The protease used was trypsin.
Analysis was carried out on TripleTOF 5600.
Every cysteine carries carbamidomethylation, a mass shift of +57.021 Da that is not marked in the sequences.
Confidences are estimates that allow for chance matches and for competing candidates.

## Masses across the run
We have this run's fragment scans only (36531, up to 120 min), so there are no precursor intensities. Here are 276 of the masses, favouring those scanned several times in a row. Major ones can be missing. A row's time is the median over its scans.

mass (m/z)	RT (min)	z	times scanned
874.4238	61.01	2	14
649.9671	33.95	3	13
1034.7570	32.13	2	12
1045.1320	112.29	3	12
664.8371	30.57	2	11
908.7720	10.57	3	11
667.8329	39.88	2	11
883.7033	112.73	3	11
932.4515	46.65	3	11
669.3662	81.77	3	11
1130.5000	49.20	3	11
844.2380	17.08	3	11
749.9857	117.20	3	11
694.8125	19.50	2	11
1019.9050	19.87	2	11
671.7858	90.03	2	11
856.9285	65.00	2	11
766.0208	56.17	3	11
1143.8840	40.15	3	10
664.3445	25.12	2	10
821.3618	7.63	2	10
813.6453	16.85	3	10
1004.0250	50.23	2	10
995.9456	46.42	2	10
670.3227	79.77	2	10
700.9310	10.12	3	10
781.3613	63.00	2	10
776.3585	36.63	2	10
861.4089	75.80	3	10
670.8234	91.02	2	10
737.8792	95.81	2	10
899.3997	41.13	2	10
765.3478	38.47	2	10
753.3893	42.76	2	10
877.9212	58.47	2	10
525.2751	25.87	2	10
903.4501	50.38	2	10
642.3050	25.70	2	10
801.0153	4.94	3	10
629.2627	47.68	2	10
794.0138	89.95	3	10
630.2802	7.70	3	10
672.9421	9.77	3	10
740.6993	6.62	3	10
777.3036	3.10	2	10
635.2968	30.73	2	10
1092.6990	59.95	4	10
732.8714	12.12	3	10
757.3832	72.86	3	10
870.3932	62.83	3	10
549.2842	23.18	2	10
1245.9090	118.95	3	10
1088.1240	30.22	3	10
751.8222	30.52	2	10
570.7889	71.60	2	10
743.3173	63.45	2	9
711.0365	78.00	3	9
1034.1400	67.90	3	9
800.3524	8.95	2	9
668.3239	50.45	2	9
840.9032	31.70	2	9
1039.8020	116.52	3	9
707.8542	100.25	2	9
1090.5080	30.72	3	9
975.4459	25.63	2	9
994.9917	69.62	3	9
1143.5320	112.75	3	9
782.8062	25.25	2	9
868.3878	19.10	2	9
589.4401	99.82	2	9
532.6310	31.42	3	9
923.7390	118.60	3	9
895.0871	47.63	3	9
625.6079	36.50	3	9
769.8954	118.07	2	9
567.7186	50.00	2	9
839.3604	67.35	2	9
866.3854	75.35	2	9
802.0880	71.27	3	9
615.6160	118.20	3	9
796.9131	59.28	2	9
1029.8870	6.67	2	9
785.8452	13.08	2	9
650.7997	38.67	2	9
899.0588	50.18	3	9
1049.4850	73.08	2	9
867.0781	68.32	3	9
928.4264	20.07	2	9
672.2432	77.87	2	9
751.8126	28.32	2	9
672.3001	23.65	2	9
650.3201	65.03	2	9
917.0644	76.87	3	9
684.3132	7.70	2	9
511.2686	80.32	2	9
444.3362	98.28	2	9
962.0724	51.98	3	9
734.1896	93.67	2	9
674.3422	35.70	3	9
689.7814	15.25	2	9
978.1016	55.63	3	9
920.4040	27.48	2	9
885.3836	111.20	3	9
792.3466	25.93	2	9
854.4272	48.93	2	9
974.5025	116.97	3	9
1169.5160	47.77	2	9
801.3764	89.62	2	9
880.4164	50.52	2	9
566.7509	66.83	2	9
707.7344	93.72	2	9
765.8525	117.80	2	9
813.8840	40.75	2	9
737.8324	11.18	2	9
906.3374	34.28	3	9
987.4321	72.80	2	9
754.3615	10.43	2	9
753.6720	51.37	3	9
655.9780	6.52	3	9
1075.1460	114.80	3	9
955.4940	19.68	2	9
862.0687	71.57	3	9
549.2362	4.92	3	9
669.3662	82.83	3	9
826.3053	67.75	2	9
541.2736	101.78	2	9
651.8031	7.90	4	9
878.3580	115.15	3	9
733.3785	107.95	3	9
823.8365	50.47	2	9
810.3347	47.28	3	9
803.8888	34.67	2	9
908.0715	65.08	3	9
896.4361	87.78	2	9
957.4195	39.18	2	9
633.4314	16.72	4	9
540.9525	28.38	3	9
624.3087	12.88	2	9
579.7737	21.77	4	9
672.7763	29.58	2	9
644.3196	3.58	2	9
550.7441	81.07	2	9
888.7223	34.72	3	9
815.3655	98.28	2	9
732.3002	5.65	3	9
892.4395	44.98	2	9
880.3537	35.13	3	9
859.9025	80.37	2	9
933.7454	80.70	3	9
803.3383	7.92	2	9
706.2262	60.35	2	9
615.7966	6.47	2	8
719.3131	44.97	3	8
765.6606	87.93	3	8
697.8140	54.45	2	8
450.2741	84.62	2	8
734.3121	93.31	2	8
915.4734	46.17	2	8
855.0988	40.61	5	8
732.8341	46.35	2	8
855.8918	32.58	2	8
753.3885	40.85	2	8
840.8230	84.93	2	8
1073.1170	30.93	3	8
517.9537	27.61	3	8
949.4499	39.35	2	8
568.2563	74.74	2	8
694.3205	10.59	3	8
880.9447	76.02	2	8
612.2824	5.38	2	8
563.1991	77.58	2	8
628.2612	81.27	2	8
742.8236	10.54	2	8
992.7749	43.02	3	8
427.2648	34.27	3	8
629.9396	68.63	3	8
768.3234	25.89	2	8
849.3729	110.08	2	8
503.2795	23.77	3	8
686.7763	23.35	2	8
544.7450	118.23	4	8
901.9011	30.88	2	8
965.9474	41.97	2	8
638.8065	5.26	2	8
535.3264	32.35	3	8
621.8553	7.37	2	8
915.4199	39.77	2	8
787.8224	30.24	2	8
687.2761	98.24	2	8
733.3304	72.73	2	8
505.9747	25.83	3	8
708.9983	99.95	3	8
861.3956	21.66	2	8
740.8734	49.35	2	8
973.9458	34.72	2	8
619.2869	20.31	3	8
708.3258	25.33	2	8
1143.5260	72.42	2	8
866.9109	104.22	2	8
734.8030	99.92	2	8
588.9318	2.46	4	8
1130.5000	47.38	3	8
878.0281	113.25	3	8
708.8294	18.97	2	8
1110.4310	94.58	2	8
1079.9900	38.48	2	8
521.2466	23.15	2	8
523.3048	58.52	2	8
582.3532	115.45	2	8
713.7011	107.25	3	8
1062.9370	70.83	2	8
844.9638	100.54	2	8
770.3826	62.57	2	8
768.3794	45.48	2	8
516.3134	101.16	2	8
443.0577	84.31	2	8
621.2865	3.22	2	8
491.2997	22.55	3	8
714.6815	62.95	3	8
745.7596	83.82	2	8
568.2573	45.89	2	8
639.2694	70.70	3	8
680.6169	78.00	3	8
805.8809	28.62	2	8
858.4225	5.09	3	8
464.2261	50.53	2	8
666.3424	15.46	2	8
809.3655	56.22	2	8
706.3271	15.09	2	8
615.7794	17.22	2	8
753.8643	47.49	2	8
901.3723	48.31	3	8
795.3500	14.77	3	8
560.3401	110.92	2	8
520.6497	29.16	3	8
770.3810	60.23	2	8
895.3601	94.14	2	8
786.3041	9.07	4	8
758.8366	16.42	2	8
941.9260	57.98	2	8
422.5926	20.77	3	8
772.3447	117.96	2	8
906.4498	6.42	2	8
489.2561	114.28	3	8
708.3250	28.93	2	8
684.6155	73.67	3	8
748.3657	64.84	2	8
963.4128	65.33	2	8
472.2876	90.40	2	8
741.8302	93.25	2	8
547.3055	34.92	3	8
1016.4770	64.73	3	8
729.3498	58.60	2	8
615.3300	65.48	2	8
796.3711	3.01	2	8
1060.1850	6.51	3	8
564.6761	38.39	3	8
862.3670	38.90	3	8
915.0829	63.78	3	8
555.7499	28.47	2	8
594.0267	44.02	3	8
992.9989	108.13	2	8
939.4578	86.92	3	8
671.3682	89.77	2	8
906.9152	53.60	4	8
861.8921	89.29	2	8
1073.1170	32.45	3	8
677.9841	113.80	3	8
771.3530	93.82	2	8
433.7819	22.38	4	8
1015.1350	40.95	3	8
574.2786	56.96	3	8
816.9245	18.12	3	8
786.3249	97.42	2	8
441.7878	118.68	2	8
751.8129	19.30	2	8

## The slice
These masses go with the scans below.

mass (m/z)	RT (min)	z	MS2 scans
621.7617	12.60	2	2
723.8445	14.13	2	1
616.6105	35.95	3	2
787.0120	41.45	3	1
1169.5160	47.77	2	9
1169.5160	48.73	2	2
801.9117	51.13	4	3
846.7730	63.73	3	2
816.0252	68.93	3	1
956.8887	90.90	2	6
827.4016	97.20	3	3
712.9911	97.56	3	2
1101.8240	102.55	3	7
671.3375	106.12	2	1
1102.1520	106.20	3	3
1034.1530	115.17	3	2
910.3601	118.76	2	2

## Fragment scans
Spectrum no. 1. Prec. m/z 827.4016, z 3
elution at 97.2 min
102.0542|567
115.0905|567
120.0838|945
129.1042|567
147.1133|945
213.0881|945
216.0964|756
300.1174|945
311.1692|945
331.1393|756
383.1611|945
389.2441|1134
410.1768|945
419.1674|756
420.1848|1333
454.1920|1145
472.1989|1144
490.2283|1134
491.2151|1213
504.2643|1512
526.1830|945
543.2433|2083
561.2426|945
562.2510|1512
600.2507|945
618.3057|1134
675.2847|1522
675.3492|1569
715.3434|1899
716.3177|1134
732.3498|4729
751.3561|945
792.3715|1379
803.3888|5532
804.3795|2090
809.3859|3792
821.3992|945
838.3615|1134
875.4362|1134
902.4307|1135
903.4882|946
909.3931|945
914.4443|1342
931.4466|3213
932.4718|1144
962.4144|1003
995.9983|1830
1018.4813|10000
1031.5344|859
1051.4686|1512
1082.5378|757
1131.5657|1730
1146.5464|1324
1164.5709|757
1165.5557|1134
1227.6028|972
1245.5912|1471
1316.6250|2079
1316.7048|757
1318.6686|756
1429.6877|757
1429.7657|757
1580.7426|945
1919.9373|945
Assignment: STETAAGGYAAALANLSQANNDLEK - 99%
Fragment matches:
mz,ion
102.0542,Imm-E
147.1133,y1
216.0964,internal SQ
300.1174,b3-H2O
389.2441,y3
472.1989,b5-H2O
504.2643,y4
543.2433,b6-H2O
561.2426,b6
600.2507,b7-H2O
618.3057,y5
675.2847,b8
732.3498,y6
803.3888,y7
821.3992,precursor-H2O^3
838.3615,b9
909.3931,b10
931.4466,y8
962.4144,b11-H2O
995.9983,y20^2
1018.4813,y9
1051.4686,b12
1131.5657,y10
1146.5464,y23^2
1164.5709,b13
1227.6028,y11-H2O
1245.5912,y11
1316.6250,y12
1919.9373,y19

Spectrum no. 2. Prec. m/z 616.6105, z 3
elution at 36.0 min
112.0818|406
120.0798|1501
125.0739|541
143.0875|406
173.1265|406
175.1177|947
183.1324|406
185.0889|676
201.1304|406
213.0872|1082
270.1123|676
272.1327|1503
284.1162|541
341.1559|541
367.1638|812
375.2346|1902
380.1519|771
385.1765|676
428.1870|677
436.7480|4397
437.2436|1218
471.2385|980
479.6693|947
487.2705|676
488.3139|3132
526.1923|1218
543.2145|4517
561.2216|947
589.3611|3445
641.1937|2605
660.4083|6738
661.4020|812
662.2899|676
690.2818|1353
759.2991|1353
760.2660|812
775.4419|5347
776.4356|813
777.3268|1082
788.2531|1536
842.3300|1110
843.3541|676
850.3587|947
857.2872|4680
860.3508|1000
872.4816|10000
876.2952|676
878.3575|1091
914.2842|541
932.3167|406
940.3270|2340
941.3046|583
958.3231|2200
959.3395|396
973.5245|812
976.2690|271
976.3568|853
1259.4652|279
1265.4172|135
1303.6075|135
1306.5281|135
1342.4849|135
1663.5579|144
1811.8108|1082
Assignment: RDS[Phospho]SDFSTPDATISLR - 75%; or RDSS[Phospho]DFSTPDATISLR - 25%
Positional isomers that this scan does not fully resolve.
Fragment matches, assuming the first:
mz,ion
120.0798,Imm-F
175.1177,y1
213.0872,internal PD
272.1327,b2
341.1559,b3-H3PO4
375.2346,y3
428.1870,b4-H3PO4
436.7480,y8^2
479.6693,b8-H2O^2
487.2705,y9^2
488.3139,y4
543.2145,b5-H3PO4
589.3611,y5
641.1937,b5
660.4083,y6
690.2818,b6-H3PO4
760.2660,a6
775.4419,y7
777.3268,b7-H3PO4
788.2531,b6
857.2872,b7-H2O
872.4816,y8
878.3575,b8-H3PO4
958.3231,b8-H2O
973.5245,y9
976.3568,b8
1259.4652,b11
1342.4849,b12-H2O

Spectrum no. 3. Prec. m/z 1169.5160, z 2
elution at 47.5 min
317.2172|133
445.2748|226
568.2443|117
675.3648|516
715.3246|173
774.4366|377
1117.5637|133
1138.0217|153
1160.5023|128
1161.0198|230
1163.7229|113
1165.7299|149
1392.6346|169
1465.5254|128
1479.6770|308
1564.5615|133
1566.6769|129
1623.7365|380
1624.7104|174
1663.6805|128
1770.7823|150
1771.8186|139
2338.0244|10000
Assignment: VFSSM[Oxidation]FGSSCN[Deamidated]EDVVTEQVAK - 98%
Fragment matches:
mz,ion
317.2172,y3
445.2748,y4
568.2443,b5
675.3648,y6
715.3246,b6
774.4366,y7
1117.5637,y10
1160.5023,precursor-H2O^2
1161.0198,precursor-NH3^2
1392.6346,y12
1465.5254,b13
1479.6770,y13
1566.6769,y14
1623.7365,y15
1663.6805,b15
1770.7823,y16
2338.0244,precursor

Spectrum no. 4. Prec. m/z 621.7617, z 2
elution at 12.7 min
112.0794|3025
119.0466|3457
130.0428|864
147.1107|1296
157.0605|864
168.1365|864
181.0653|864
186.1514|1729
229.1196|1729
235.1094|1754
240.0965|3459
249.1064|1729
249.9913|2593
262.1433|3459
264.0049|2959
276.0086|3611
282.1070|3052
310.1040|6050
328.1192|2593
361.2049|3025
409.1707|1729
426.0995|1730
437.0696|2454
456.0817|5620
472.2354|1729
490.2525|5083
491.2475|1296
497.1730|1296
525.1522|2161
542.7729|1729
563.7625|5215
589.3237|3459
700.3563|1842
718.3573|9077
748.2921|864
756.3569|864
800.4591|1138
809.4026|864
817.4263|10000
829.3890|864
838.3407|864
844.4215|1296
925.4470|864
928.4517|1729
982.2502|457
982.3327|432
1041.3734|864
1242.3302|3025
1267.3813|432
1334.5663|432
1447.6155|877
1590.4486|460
Assignment: [Acetyl]-SS[Phospho]EVEVEVDK - 50%; or [Acetyl]-S[Phospho]SEVEVEVDK - 45%
Positional isomers that this scan does not fully resolve.
Fragment matches, assuming the first:
mz,ion
147.1107,y1
262.1433,y2
328.1192,b3-H3PO4
361.2049,y3
472.2354,y4-H2O
490.2525,y4
525.1522,b4
589.3237,y5
700.3563,y6-H2O
718.3573,y6
817.4263,y7
928.4517,y8-H2O

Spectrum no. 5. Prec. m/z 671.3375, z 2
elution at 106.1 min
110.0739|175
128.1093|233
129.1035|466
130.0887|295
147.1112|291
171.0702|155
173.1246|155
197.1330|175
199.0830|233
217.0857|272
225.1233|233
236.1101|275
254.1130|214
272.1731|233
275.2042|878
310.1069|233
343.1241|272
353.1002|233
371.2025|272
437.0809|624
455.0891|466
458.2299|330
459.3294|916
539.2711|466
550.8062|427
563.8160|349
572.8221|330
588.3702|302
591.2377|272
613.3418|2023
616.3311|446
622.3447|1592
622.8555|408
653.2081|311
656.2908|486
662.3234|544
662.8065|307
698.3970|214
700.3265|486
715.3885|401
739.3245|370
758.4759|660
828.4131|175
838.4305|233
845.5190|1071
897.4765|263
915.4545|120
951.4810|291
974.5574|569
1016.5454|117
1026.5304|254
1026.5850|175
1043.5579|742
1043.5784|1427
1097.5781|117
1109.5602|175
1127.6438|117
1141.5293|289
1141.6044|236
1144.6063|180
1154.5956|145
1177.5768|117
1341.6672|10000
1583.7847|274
Assignment: VTS[Phospho]ESGLEALKK - 85%; or VT[Phospho]SESGLEALKK - 10%
Positional isomers that this scan does not fully resolve.
Fragment matches, assuming the first:
mz,ion
129.1035,y1-H2O
130.0887,y1-NH3
147.1112,y1
275.2042,y2
459.3294,y4
572.8221,y11-H3PO4^2
588.3702,y5
622.3447,precursor-H3PO4^2
662.3234,precursor-H2O^2
758.4759,y7
845.5190,y8
974.5574,y9
1043.5784,y10-H3PO4
1097.5781,b11-H3PO4
1141.5293,y10
1144.6063,y11-H3PO4
1341.6672,precursor

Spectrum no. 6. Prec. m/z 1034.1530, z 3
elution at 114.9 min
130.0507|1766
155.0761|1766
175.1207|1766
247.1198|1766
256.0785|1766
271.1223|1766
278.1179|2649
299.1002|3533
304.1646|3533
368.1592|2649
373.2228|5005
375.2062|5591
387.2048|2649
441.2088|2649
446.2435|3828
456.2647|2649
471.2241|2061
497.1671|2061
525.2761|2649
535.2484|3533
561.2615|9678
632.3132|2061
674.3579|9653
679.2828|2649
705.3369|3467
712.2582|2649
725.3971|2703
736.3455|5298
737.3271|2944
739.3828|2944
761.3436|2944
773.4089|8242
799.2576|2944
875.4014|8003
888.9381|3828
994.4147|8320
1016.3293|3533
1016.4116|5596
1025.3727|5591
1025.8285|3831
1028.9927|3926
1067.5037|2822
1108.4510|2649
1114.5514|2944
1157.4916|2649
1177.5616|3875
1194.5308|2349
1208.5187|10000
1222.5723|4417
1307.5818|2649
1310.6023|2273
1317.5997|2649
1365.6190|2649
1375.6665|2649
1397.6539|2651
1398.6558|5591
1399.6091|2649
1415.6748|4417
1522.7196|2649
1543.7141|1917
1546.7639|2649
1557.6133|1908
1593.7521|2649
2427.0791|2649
Assignment: no confident match

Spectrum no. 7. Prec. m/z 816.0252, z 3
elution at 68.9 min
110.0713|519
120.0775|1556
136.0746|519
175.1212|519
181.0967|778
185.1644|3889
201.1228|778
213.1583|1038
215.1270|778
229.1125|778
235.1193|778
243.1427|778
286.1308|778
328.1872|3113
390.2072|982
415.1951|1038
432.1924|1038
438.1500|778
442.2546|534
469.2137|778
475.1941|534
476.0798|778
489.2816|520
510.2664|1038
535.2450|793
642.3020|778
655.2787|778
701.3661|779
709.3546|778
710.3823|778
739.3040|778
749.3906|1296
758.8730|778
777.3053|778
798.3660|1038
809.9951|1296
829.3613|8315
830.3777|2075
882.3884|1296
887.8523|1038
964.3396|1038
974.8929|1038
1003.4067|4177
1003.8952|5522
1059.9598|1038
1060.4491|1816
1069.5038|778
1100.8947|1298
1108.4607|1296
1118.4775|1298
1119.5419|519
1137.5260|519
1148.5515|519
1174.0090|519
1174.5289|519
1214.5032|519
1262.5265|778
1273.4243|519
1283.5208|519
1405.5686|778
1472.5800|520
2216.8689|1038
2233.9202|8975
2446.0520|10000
Assignment: unidentified

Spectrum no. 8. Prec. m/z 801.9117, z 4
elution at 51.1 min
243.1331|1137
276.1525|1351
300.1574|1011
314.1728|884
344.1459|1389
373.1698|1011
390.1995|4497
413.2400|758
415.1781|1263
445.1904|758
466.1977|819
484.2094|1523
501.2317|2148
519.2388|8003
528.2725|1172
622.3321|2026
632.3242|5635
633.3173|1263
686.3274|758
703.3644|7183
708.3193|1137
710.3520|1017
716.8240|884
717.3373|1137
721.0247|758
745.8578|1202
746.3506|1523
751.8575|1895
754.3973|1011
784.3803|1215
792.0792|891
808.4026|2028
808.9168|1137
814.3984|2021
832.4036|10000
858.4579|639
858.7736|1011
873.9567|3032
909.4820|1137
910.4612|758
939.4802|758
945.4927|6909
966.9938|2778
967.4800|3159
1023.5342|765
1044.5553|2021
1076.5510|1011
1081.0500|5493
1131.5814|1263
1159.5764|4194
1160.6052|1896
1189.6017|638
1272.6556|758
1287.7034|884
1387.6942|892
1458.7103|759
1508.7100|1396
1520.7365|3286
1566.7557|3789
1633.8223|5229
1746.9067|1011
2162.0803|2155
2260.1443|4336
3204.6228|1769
Assignment: KQEVHSNGPVLDDTILADLDVIEAIENEK - 99%
Fragment matches:
mz,ion
243.1331,internal IE
276.1525,y2
300.1574,internal LAD
314.1728,internal IEA
344.1459,internal LDD
373.1698,y3-NH3
390.1995,y3
413.2400,internal ILAD
445.1904,internal LDDT
501.2317,y4-H2O
519.2388,y4
622.3321,b5
632.3242,y5
686.3274,y6-NH3
703.3644,y6
710.3520,b13^2
721.0247,b20^3
751.8575,b14-H2O^2
808.4026,b15-H2O^2
814.3984,y7-H2O
832.4036,y7
858.4579,b24^3
873.9567,b16^2
909.4820,b17^2
945.4927,y8
966.9938,b18^2
1023.5342,b19^2
1044.5553,y9
1076.5510,b10
1081.0500,b20^2
1159.5764,y10
1272.6556,y11
1387.6942,y12
1458.7103,y13
1520.7365,b14
1633.8223,b15
1746.9067,b16
2260.1443,b21
3204.6228,precursor

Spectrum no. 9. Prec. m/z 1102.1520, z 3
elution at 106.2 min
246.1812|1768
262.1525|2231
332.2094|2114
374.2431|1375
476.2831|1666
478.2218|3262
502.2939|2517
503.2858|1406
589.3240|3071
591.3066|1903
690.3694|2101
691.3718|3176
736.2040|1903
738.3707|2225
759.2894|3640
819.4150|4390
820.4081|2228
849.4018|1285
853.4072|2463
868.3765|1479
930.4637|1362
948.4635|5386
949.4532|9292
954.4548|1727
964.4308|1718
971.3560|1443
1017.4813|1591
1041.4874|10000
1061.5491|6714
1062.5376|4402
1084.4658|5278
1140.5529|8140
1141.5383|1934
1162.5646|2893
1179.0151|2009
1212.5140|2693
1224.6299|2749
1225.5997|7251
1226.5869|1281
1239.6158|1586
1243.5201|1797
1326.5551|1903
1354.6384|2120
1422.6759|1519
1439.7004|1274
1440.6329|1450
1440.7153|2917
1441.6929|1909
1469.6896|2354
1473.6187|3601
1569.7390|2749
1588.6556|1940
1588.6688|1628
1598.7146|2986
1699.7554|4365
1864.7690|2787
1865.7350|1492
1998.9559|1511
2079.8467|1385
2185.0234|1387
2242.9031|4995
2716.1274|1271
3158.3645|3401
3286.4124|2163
Assignment: DNDEERPDLQNFDFESQYLEETSQQVK selected as M+1 - 40%; or DNDEERPDLQNFDFESQ[Deamidated]YLEETSQQVK - 20%
The extra dalton could be deamidation or an isotope peak.
Fragment matches, assuming the first:
mz,ion
246.1812,y2
374.2431,y3
502.2939,y4
589.3240,y5
690.3694,y6
691.3718,y6 isotope
759.2894,b6
819.4150,y7
849.4018,y14-H2O^2
868.3765,b14^2
930.4637,y8-H2O
948.4635,y8
971.3560,b8
1061.5491,y9
1084.4658,b9
1212.5140,b10
1224.6299,y10
1326.5551,b11
1422.6759,y12-NH3
1439.7004,y12
1440.7153,y12 isotope
1473.6187,b12
1588.6556,b13
1864.7690,b15
2079.8467,b17
2242.9031,b18

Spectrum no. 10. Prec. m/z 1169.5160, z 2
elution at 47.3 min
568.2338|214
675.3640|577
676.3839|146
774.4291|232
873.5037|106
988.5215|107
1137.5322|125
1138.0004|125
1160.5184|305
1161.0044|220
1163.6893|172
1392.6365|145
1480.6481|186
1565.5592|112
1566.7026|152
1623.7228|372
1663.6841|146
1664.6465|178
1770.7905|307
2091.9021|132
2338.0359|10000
Same precursor as scan 3 and at about the same time. The peaks in common include that scan's b5, b15, y6, y7, y12, y14, y15 and y16.
Assignment: VFSSM[Oxidation]FGSSCN[Deamidated]EDVVTEQVAK - 85%
Fragment matches:
mz,ion
568.2338,b5
675.3640,y6
774.4291,y7
873.5037,y8
988.5215,y9
1160.5184,precursor-H2O^2
1161.0044,precursor-NH3^2
1392.6365,y12
1566.7026,y14
1623.7228,y15
1663.6841,b15
1770.7905,y16
2091.9021,y19
2338.0359,precursor

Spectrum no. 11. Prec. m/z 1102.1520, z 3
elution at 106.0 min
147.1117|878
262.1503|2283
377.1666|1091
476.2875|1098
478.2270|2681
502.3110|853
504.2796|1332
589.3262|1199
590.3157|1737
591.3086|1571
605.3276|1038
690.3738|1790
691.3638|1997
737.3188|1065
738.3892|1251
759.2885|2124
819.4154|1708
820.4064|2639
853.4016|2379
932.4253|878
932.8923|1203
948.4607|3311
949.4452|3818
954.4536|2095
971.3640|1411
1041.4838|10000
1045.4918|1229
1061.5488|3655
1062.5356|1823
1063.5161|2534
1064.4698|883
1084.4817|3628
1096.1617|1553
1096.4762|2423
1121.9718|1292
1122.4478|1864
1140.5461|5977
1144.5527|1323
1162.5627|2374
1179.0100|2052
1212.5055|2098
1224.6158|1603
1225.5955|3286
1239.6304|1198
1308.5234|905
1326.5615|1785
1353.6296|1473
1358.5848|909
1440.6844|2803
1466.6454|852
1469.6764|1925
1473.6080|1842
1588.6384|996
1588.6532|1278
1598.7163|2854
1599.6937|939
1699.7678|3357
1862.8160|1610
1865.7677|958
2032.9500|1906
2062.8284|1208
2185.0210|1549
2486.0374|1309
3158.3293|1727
Assignment: DNDEERPDLQNFDFESQ[Deamidated]YLEETSQQVK - 35%; or DNDEERPDLQNFDFESQYLEETSQ[Deamidated]QVK - 30%; or DNDEERPDLQNFDFESQYLEETSQQ[Deamidated]VK - 25%
Positional isomers that this scan does not fully resolve.
Fragment matches, assuming the first:
mz,ion
147.1117,y1
589.3262,y5
690.3738,y6
737.3188,b12^2
759.2885,b6
819.4154,y7
932.8923,b15^2
948.4607,y8
971.3640,b8
1061.5488,y9
1096.1617,precursor-H2O^3
1096.4762,precursor-NH3^3
1122.4478,b18^2
1179.0100,b19^2
1212.5055,b10
1224.6158,y10
1308.5234,b11-H2O
1326.5615,b11
1353.6296,y11
1358.5848,b22^2
1440.6844,y12
1473.6080,b12
1588.6532,b13
1699.7678,y14-NH3
2062.8284,b17-H2O
2486.0374,b20
3158.3293,b26

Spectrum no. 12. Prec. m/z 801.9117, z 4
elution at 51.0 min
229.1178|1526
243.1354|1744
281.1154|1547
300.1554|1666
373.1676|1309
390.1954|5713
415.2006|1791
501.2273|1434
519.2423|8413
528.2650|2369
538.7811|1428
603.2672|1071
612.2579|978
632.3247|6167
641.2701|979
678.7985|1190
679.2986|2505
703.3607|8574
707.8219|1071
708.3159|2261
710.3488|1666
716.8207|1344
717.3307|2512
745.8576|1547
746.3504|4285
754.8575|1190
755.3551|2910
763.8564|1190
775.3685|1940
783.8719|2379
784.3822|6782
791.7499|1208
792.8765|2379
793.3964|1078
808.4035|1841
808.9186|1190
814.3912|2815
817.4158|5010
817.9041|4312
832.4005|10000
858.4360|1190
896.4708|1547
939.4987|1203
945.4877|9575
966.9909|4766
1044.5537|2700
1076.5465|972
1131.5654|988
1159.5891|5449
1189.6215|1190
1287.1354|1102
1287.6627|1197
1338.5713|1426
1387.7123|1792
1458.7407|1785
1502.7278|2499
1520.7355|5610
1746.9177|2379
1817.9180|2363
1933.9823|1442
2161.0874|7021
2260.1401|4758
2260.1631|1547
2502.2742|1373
Same precursor as scan 8 and at about the same time. The peaks in common include that scan's y5, y6, y7, y8, y9, y10, y12 and y13.
Assignment: KQEVHSNGPVLDDTILADLDVIEAIENEK - 99%
Fragment matches:
mz,ion
229.1178,internal EV
243.1354,b4^2
300.1554,internal LAD
373.1676,y3-NH3
390.1954,y3
501.2273,y4-H2O
519.2423,y4
538.7811,b10^2
632.3247,y5
703.3607,y6
710.3488,b13^2
791.7499,b22^3
808.4035,b15-H2O^2
814.3912,y7-H2O
817.4158,b15^2
832.4005,y7
858.4360,b24^3
945.4877,y8
966.9909,b18^2
1044.5537,y9
1076.5465,b10
1159.5891,y10
1189.6215,b11
1287.1354,b24^2
1387.7123,y12
1458.7407,y13
1502.7278,b14-H2O
1520.7355,b14
1746.9177,b16
1817.9180,b17
2161.0874,b20
2260.1401,b21
2502.2742,b23

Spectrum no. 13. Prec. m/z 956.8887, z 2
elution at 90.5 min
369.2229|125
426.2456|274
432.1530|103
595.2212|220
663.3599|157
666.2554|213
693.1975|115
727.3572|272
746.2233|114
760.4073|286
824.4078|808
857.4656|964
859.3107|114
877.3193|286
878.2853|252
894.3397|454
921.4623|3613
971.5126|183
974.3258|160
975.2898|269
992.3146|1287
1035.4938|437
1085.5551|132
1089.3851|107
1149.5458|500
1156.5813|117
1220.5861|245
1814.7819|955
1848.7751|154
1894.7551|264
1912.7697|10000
Assignment: T[Phospho]M[Oxidation]SGGYANNPPPGM[Oxidation]GPPR - 50%; or TM[Oxidation]S[Phospho]GGYANNPPPGM[Oxidation]GPPR - 45%
Positional isomers that this scan does not fully resolve.
Fragment matches, assuming the first:
mz,ion
369.2229,y3
426.2456,y4
432.1530,b5-H3PO4
595.2212,b6-H3PO4
663.3599,y7-CH4SO
666.2554,b7-H3PO4
693.1975,b6
727.3572,y7
746.2233,b7-H2O
760.4073,y8-CH4SO
824.4078,y8
857.4656,y9-CH4SO
878.2853,b8
894.3397,b9-H3PO4
921.4623,y9
971.5126,y10-CH4SO
975.2898,b9-NH3
992.3146,b9
1035.4938,y10
1085.5551,y11-CH4SO
1089.3851,b10
1149.5458,y11
1156.5813,y12-CH4SO
1220.5861,y12
1912.7697,precursor

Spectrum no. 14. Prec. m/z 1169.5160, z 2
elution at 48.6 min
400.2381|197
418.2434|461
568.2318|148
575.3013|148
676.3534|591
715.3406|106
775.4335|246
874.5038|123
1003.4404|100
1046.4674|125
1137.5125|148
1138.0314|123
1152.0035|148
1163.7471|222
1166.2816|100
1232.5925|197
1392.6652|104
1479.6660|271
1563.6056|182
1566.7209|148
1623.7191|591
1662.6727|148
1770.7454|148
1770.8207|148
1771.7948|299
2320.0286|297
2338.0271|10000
Assignment: VFSSM[Oxidation]FGSSCNEDVVTEQ[Deamidated]VAK - 85%
Fragment matches:
mz,ion
575.3013,y5
676.3534,y6
775.4335,y7
874.5038,y8
1137.5125,precursor-CH4SO^2
1232.5925,y11
1479.6660,y13
1563.6056,b14
1566.7209,y14
1623.7191,y15
1662.6727,b15
2338.0271,precursor

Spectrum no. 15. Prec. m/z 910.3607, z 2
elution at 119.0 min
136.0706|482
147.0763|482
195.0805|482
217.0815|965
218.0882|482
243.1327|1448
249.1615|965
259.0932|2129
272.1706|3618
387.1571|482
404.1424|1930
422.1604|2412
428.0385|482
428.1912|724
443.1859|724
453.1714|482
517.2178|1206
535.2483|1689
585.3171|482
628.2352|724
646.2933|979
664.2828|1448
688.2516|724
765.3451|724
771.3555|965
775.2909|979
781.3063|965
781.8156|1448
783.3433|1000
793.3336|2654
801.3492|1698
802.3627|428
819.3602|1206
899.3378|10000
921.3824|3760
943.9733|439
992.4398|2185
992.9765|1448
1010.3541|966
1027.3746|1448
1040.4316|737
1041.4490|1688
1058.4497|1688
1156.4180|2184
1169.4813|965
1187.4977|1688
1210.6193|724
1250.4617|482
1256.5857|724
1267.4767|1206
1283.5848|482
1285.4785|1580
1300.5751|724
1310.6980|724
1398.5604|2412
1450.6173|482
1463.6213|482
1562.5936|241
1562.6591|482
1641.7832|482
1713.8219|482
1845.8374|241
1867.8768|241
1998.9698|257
Assignment: no reliable match

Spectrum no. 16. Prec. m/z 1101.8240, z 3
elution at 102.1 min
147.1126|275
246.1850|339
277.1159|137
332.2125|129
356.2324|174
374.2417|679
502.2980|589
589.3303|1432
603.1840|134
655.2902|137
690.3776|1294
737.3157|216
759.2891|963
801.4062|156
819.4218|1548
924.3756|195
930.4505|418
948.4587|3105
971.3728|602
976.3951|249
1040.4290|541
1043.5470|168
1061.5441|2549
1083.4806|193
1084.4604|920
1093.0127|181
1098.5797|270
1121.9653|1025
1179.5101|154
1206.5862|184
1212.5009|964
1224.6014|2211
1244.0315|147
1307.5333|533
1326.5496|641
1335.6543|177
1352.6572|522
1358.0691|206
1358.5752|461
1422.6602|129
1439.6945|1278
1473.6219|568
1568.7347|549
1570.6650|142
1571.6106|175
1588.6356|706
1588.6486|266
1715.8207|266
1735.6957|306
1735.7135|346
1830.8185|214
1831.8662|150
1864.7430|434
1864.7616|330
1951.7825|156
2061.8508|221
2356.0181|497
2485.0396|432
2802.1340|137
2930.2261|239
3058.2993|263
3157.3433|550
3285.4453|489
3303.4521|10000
Assignment: DNDEERPDLQNFDFESQYLEETSQQVK - 99%
Fragment matches:
mz,ion
147.1126,y1
246.1850,y2
277.1159,internal FE
374.2417,y3
502.2980,y4
589.3303,y5
603.1840,b5
690.3776,y6
737.3157,b12^2
759.2891,b6
801.4062,y7-H2O
819.4218,y7
924.3756,b15-NH3^2
930.4505,y8-H2O
948.4587,y8
971.3728,b8
976.3951,b16^2
1040.4290,b17^2
1043.5470,y9-H2O
1061.5441,y9
1084.4604,b9
1121.9653,b18^2
1206.5862,y10-H2O
1212.5009,b10
1224.6014,y10
1307.5333,b21^2
1326.5496,b11
1335.6543,y11-NH3
1352.6572,y11
1358.0691,b22^2
1358.5752,b22^2 isotope
1422.6602,y12-NH3
1439.6945,y12
1473.6219,b12
1568.7347,y13
1570.6650,b13-H2O
1571.6106,b13-NH3
1588.6486,b13
1715.8207,y14
1735.7135,b14
1830.8185,y15
1864.7616,b15
1951.7825,b16
2061.8508,b17-H2O
2356.0181,b19
2485.0396,b20
2802.1340,b23
2930.2261,b24
3058.2993,b25
3157.3433,b26
3303.4521,precursor

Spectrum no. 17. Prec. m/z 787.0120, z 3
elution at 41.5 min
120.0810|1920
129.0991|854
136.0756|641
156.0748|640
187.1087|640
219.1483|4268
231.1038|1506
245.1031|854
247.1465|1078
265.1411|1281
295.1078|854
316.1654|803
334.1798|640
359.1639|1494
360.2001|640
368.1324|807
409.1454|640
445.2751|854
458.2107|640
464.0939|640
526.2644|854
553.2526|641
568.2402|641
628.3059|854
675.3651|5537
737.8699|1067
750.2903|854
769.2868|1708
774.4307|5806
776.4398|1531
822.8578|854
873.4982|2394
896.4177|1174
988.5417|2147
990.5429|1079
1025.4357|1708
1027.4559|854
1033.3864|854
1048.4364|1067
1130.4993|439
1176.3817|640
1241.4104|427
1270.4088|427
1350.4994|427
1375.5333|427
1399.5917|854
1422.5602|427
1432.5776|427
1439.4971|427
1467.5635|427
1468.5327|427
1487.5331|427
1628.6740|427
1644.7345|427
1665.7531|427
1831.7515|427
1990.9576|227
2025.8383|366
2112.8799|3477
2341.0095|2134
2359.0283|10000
Against scan 3, the neutral mass is about 21.00 Da heavier. Recurring here: that scan's b5, y4, y6 and y7. Moved by the same mass: scan 3's y15 to 1644.7345.
Assignment: VFSSM[Oxidation]FGSSCNEDVVTEQVAK with a sodium ion in place of a proton (+21.982 Da); the site is not settled - 90%
Fragment matches:
mz,ion
120.0810,Imm-F
219.1483,a2
247.1465,b2
295.1078,internal M[Oxidation]F
316.1654,b3-H2O
334.1798,b3
445.2751,y4
568.2402,b5
675.3651,y6
774.4307,y7
822.8578,y15^2
873.4982,y8
988.5417,y9
1048.4364,y19-NH3^2
1468.5327,b13-H2O
1644.7345,y15
2025.8383,y18
2112.8799,y19

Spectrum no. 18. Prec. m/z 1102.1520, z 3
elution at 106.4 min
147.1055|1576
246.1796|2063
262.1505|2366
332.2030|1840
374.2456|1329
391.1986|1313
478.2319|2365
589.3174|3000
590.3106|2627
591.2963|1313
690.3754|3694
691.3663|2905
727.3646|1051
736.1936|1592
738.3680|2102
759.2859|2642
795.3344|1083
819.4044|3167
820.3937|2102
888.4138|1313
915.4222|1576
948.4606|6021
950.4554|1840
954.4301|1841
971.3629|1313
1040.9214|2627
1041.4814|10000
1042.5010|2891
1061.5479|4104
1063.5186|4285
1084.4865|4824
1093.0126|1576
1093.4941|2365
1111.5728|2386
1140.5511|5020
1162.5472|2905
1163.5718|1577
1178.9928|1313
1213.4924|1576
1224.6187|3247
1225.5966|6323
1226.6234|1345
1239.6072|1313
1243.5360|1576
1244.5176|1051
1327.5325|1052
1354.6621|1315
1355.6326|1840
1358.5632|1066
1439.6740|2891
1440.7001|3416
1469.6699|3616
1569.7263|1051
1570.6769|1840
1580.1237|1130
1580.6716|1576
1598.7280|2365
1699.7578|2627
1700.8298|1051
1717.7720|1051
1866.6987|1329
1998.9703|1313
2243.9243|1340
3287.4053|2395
Compared with scan 16, this peptide measures about 0.98 Da heavier. Recurring here: that scan's y2, y3, y6, y7, y8, y9, y10 and y12. Shifted by that mass, divided by the ion's charge: that scan's b10 to 1213.4924, b11 to 1327.5325, b17^2 to 1040.9214, b22^2 to 1358.5632.
Assignment: DNDEERPDLQ[Deamidated]NFDFESQYLEETSQQVK - 90%
Fragment matches:
mz,ion
246.1796,y2
374.2456,y3
690.3754,y6
759.2859,b6
795.3344,b13^2
819.4044,y7
948.4606,y8
971.3629,b8
1040.9214,b17^2
1061.5479,y9
1178.9928,b19^2
1213.4924,b10
1224.6187,y10
1243.5360,b20^2
1327.5325,b11
1358.5632,b22^2
1439.6740,y12
1570.6769,b26-H2O^2
2243.9243,b18

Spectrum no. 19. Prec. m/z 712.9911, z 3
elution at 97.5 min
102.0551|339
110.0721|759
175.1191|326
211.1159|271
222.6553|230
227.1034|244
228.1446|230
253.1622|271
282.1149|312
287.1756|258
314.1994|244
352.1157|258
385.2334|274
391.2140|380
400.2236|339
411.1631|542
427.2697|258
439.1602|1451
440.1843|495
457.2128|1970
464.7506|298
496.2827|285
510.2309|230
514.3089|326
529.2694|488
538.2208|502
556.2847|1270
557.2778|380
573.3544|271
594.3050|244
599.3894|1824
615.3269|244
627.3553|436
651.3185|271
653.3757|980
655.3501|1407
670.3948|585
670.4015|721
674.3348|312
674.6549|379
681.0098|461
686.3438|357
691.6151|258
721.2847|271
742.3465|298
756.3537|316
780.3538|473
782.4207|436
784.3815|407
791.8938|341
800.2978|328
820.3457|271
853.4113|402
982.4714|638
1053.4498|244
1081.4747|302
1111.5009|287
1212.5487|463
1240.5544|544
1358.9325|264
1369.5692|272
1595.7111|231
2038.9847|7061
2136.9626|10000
Assignment: ARNDVVES[Phospho]EEEEPEIRR - 99%
Fragment matches:
mz,ion
102.0551,Imm-E
175.1191,y1
211.1159,b2-NH3
222.6553,y3^2
228.1446,b2
287.1756,y4^2
314.1994,a3
391.2140,y6-H2O^2
400.2236,y6^2
427.2697,y3-NH3
440.1843,b4-NH3
457.2128,b4
464.7506,y7^2
529.2694,y8^2
556.2847,b5
573.3544,y4
627.3553,a6
653.3757,y5-NH3
655.3501,b6
670.4015,y5
742.3465,y12-H3PO4^2
782.4207,y6-NH3
784.3815,b7
791.8938,y13-H3PO4^2
853.4113,b8-H3PO4
982.4714,b9-H3PO4
1111.5009,b10-H3PO4
1240.5544,b11-H3PO4
1369.5692,b12-H3PO4
1595.7111,b14-H3PO4
2136.9626,precursor

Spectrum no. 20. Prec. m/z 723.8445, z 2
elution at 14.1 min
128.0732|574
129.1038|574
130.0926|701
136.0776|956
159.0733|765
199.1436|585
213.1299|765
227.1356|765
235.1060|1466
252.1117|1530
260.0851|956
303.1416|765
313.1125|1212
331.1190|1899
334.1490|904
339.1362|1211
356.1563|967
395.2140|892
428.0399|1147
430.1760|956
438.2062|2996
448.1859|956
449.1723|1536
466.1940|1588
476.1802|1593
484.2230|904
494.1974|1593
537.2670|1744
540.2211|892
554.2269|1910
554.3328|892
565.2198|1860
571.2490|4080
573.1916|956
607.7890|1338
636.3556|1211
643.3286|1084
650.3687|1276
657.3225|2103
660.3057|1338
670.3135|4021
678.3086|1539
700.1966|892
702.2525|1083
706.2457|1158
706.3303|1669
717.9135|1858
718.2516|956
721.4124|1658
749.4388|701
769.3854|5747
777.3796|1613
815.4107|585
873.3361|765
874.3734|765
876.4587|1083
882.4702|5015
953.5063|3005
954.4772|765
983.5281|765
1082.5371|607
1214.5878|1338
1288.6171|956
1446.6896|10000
Assignment: ASGDYAIVVSHNVD - 99%
Fragment matches:
mz,ion
136.0776,Imm-Y
159.0733,b2
199.1436,internal VV
235.1060,internal YA
252.1117,internal HN
313.1125,b4-H2O
331.1190,b4
466.1940,a5
476.1802,b5-H2O
484.2230,y4
494.1974,b5
554.2269,y5-NH3
565.2198,b6
571.2490,y5
607.7890,b12^2
657.3225,b13^2
660.3057,b7-H2O
670.3135,y6
678.3086,b7
769.3854,y7
777.3796,b8
876.4587,b9
882.4702,y8
953.5063,y9
1082.5371,b11-H2O
1214.5878,b12
1288.6171,y12
1446.6896,precursor

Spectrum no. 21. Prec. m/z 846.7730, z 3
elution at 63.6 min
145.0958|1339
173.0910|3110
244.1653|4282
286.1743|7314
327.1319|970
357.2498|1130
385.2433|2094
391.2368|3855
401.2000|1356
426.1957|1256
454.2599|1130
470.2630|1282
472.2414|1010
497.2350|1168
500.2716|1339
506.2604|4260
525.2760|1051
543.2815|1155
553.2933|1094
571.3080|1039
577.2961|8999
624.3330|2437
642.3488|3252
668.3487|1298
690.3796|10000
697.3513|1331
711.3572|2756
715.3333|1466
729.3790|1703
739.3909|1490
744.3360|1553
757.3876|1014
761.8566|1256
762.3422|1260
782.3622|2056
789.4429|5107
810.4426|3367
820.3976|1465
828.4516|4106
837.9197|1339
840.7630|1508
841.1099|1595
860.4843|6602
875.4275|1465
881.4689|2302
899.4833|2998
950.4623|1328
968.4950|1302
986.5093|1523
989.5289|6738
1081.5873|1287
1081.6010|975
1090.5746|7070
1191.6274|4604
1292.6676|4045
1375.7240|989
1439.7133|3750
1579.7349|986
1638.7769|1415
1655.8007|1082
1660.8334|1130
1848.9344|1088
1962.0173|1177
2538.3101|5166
Assignment: TALVDAASVASLM[Oxidation]TTTEAVIADFPK - 99%
Fragment matches:
mz,ion
145.0958,a2
173.0910,b2
244.1653,y2
286.1743,b3
357.2498,a4
385.2433,b4
391.2368,y3
401.2000,internal TEAV
500.2716,b5
506.2604,y4
553.2933,b6-H2O
571.3080,b6
577.2961,y5
624.3330,b7-H2O
642.3488,b7
690.3796,y6
711.3572,b8-H2O
729.3790,b8
789.4429,y7
810.4426,b9-H2O
828.4516,b9
840.7630,precursor-H2O^3
841.1099,precursor-NH3^3
860.4843,y8
881.4689,b10-H2O
899.4833,b10
968.4950,b11-H2O
986.5093,b11
989.5289,y9
1081.5873,b12-H2O
1090.5746,y10
1191.6274,y11
1292.6676,y12
1439.7133,y13
1660.8334,b17-H2O
1848.9344,b19
1962.0173,b20
2538.3101,precursor

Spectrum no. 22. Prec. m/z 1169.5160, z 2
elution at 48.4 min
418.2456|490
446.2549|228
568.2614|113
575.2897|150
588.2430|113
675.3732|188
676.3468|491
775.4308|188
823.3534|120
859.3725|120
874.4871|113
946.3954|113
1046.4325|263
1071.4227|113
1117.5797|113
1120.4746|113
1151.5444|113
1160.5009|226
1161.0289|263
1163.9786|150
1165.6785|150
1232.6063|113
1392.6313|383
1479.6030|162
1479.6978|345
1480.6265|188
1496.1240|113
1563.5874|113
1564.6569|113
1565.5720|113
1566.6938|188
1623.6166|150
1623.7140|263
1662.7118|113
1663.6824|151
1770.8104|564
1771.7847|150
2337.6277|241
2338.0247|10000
Same precursor as scan 3. A modification may sit on another residue here, which would move the fragments between the two sites. Recurring here: that scan's y12, y14, y15 and y16.
Assignment: VFSSM[Oxidation]FGSSCNEDVVTEQ[Deamidated]VAK - 95%
Fragment matches:
mz,ion
446.2549,y4
676.3468,y6
775.4308,y7
859.3725,b8
874.4871,y8
946.3954,b9
1046.4325,y19^2
1160.5009,precursor-H2O^2
1232.6063,y11
1392.6313,y12
1563.5874,b14
1566.6938,y14
1623.7140,y15
1770.8104,y16
2338.0247,precursor

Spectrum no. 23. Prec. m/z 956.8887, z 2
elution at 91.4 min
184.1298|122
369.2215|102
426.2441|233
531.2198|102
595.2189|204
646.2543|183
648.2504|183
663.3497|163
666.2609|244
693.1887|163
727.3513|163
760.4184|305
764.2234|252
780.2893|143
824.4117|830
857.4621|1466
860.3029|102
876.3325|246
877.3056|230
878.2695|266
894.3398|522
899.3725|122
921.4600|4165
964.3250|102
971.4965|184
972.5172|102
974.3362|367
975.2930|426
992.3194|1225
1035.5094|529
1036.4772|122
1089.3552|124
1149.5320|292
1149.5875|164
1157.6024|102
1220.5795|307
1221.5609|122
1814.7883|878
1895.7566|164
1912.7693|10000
Assignment: T[Phospho]M[Oxidation]SGGYANNPPPGM[Oxidation]GPPR - 65%; or TM[Oxidation]S[Phospho]GGYANNPPPGM[Oxidation]GPPR - 25%
Positional isomers that this scan does not fully resolve.
Fragment matches, assuming the first:
mz,ion
369.2215,y3
426.2441,y4
595.2189,b6-H3PO4
663.3497,y7-CH4SO
666.2609,b7-H3PO4
693.1887,b6
727.3513,y7
764.2234,b7
780.2893,b8-H3PO4
824.4117,y8
857.4621,y9-CH4SO
878.2695,b8
894.3398,b9-H3PO4
921.4600,y9
971.4965,y10-CH4SO
975.2930,b9-NH3
992.3194,b9
1035.5094,y10
1089.3552,b10
1149.5320,y11
1220.5795,y12
1912.7693,precursor

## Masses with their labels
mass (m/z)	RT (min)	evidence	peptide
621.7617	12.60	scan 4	[Acetyl]-SS[Phospho]EVEVEVDK (site uncertain)
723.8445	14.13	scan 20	ASGDYAIVVSHNVD
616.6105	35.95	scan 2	RDS[Phospho]SDFSTPDATISLR (site uncertain)
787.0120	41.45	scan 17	VFSSM[Oxidation]FGSSCNEDVVTEQVAK with a sodium ion in place of a proton (+21.982 Da) (unlocalised)
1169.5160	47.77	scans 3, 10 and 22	VFSSM[Oxidation]FGSSCN[Deamidated]EDVVTEQVAK
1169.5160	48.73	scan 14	VFSSM[Oxidation]FGSSCNEDVVTEQ[Deamidated]VAK
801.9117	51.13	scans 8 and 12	KQEVHSNGPVLDDTILADLDVIEAIENEK
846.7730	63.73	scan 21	TALVDAASVASLM[Oxidation]TTTEAVIADFPK
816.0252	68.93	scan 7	unknown
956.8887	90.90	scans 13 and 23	T[Phospho]M[Oxidation]SGGYANNPPPGM[Oxidation]GPPR (site uncertain)
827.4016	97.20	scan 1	STETAAGGYAAALANLSQANNDLEK
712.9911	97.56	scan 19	ARNDVVES[Phospho]EEEEPEIRR
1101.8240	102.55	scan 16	DNDEERPDLQNFDFESQYLEETSQQVK
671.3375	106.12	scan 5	VTS[Phospho]ESGLEALKK (site uncertain)
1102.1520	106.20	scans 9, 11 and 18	DNDEERPDLQ[Deamidated]NFDFESQYLEETSQQVK
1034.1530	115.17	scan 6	unknown
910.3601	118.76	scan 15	unknown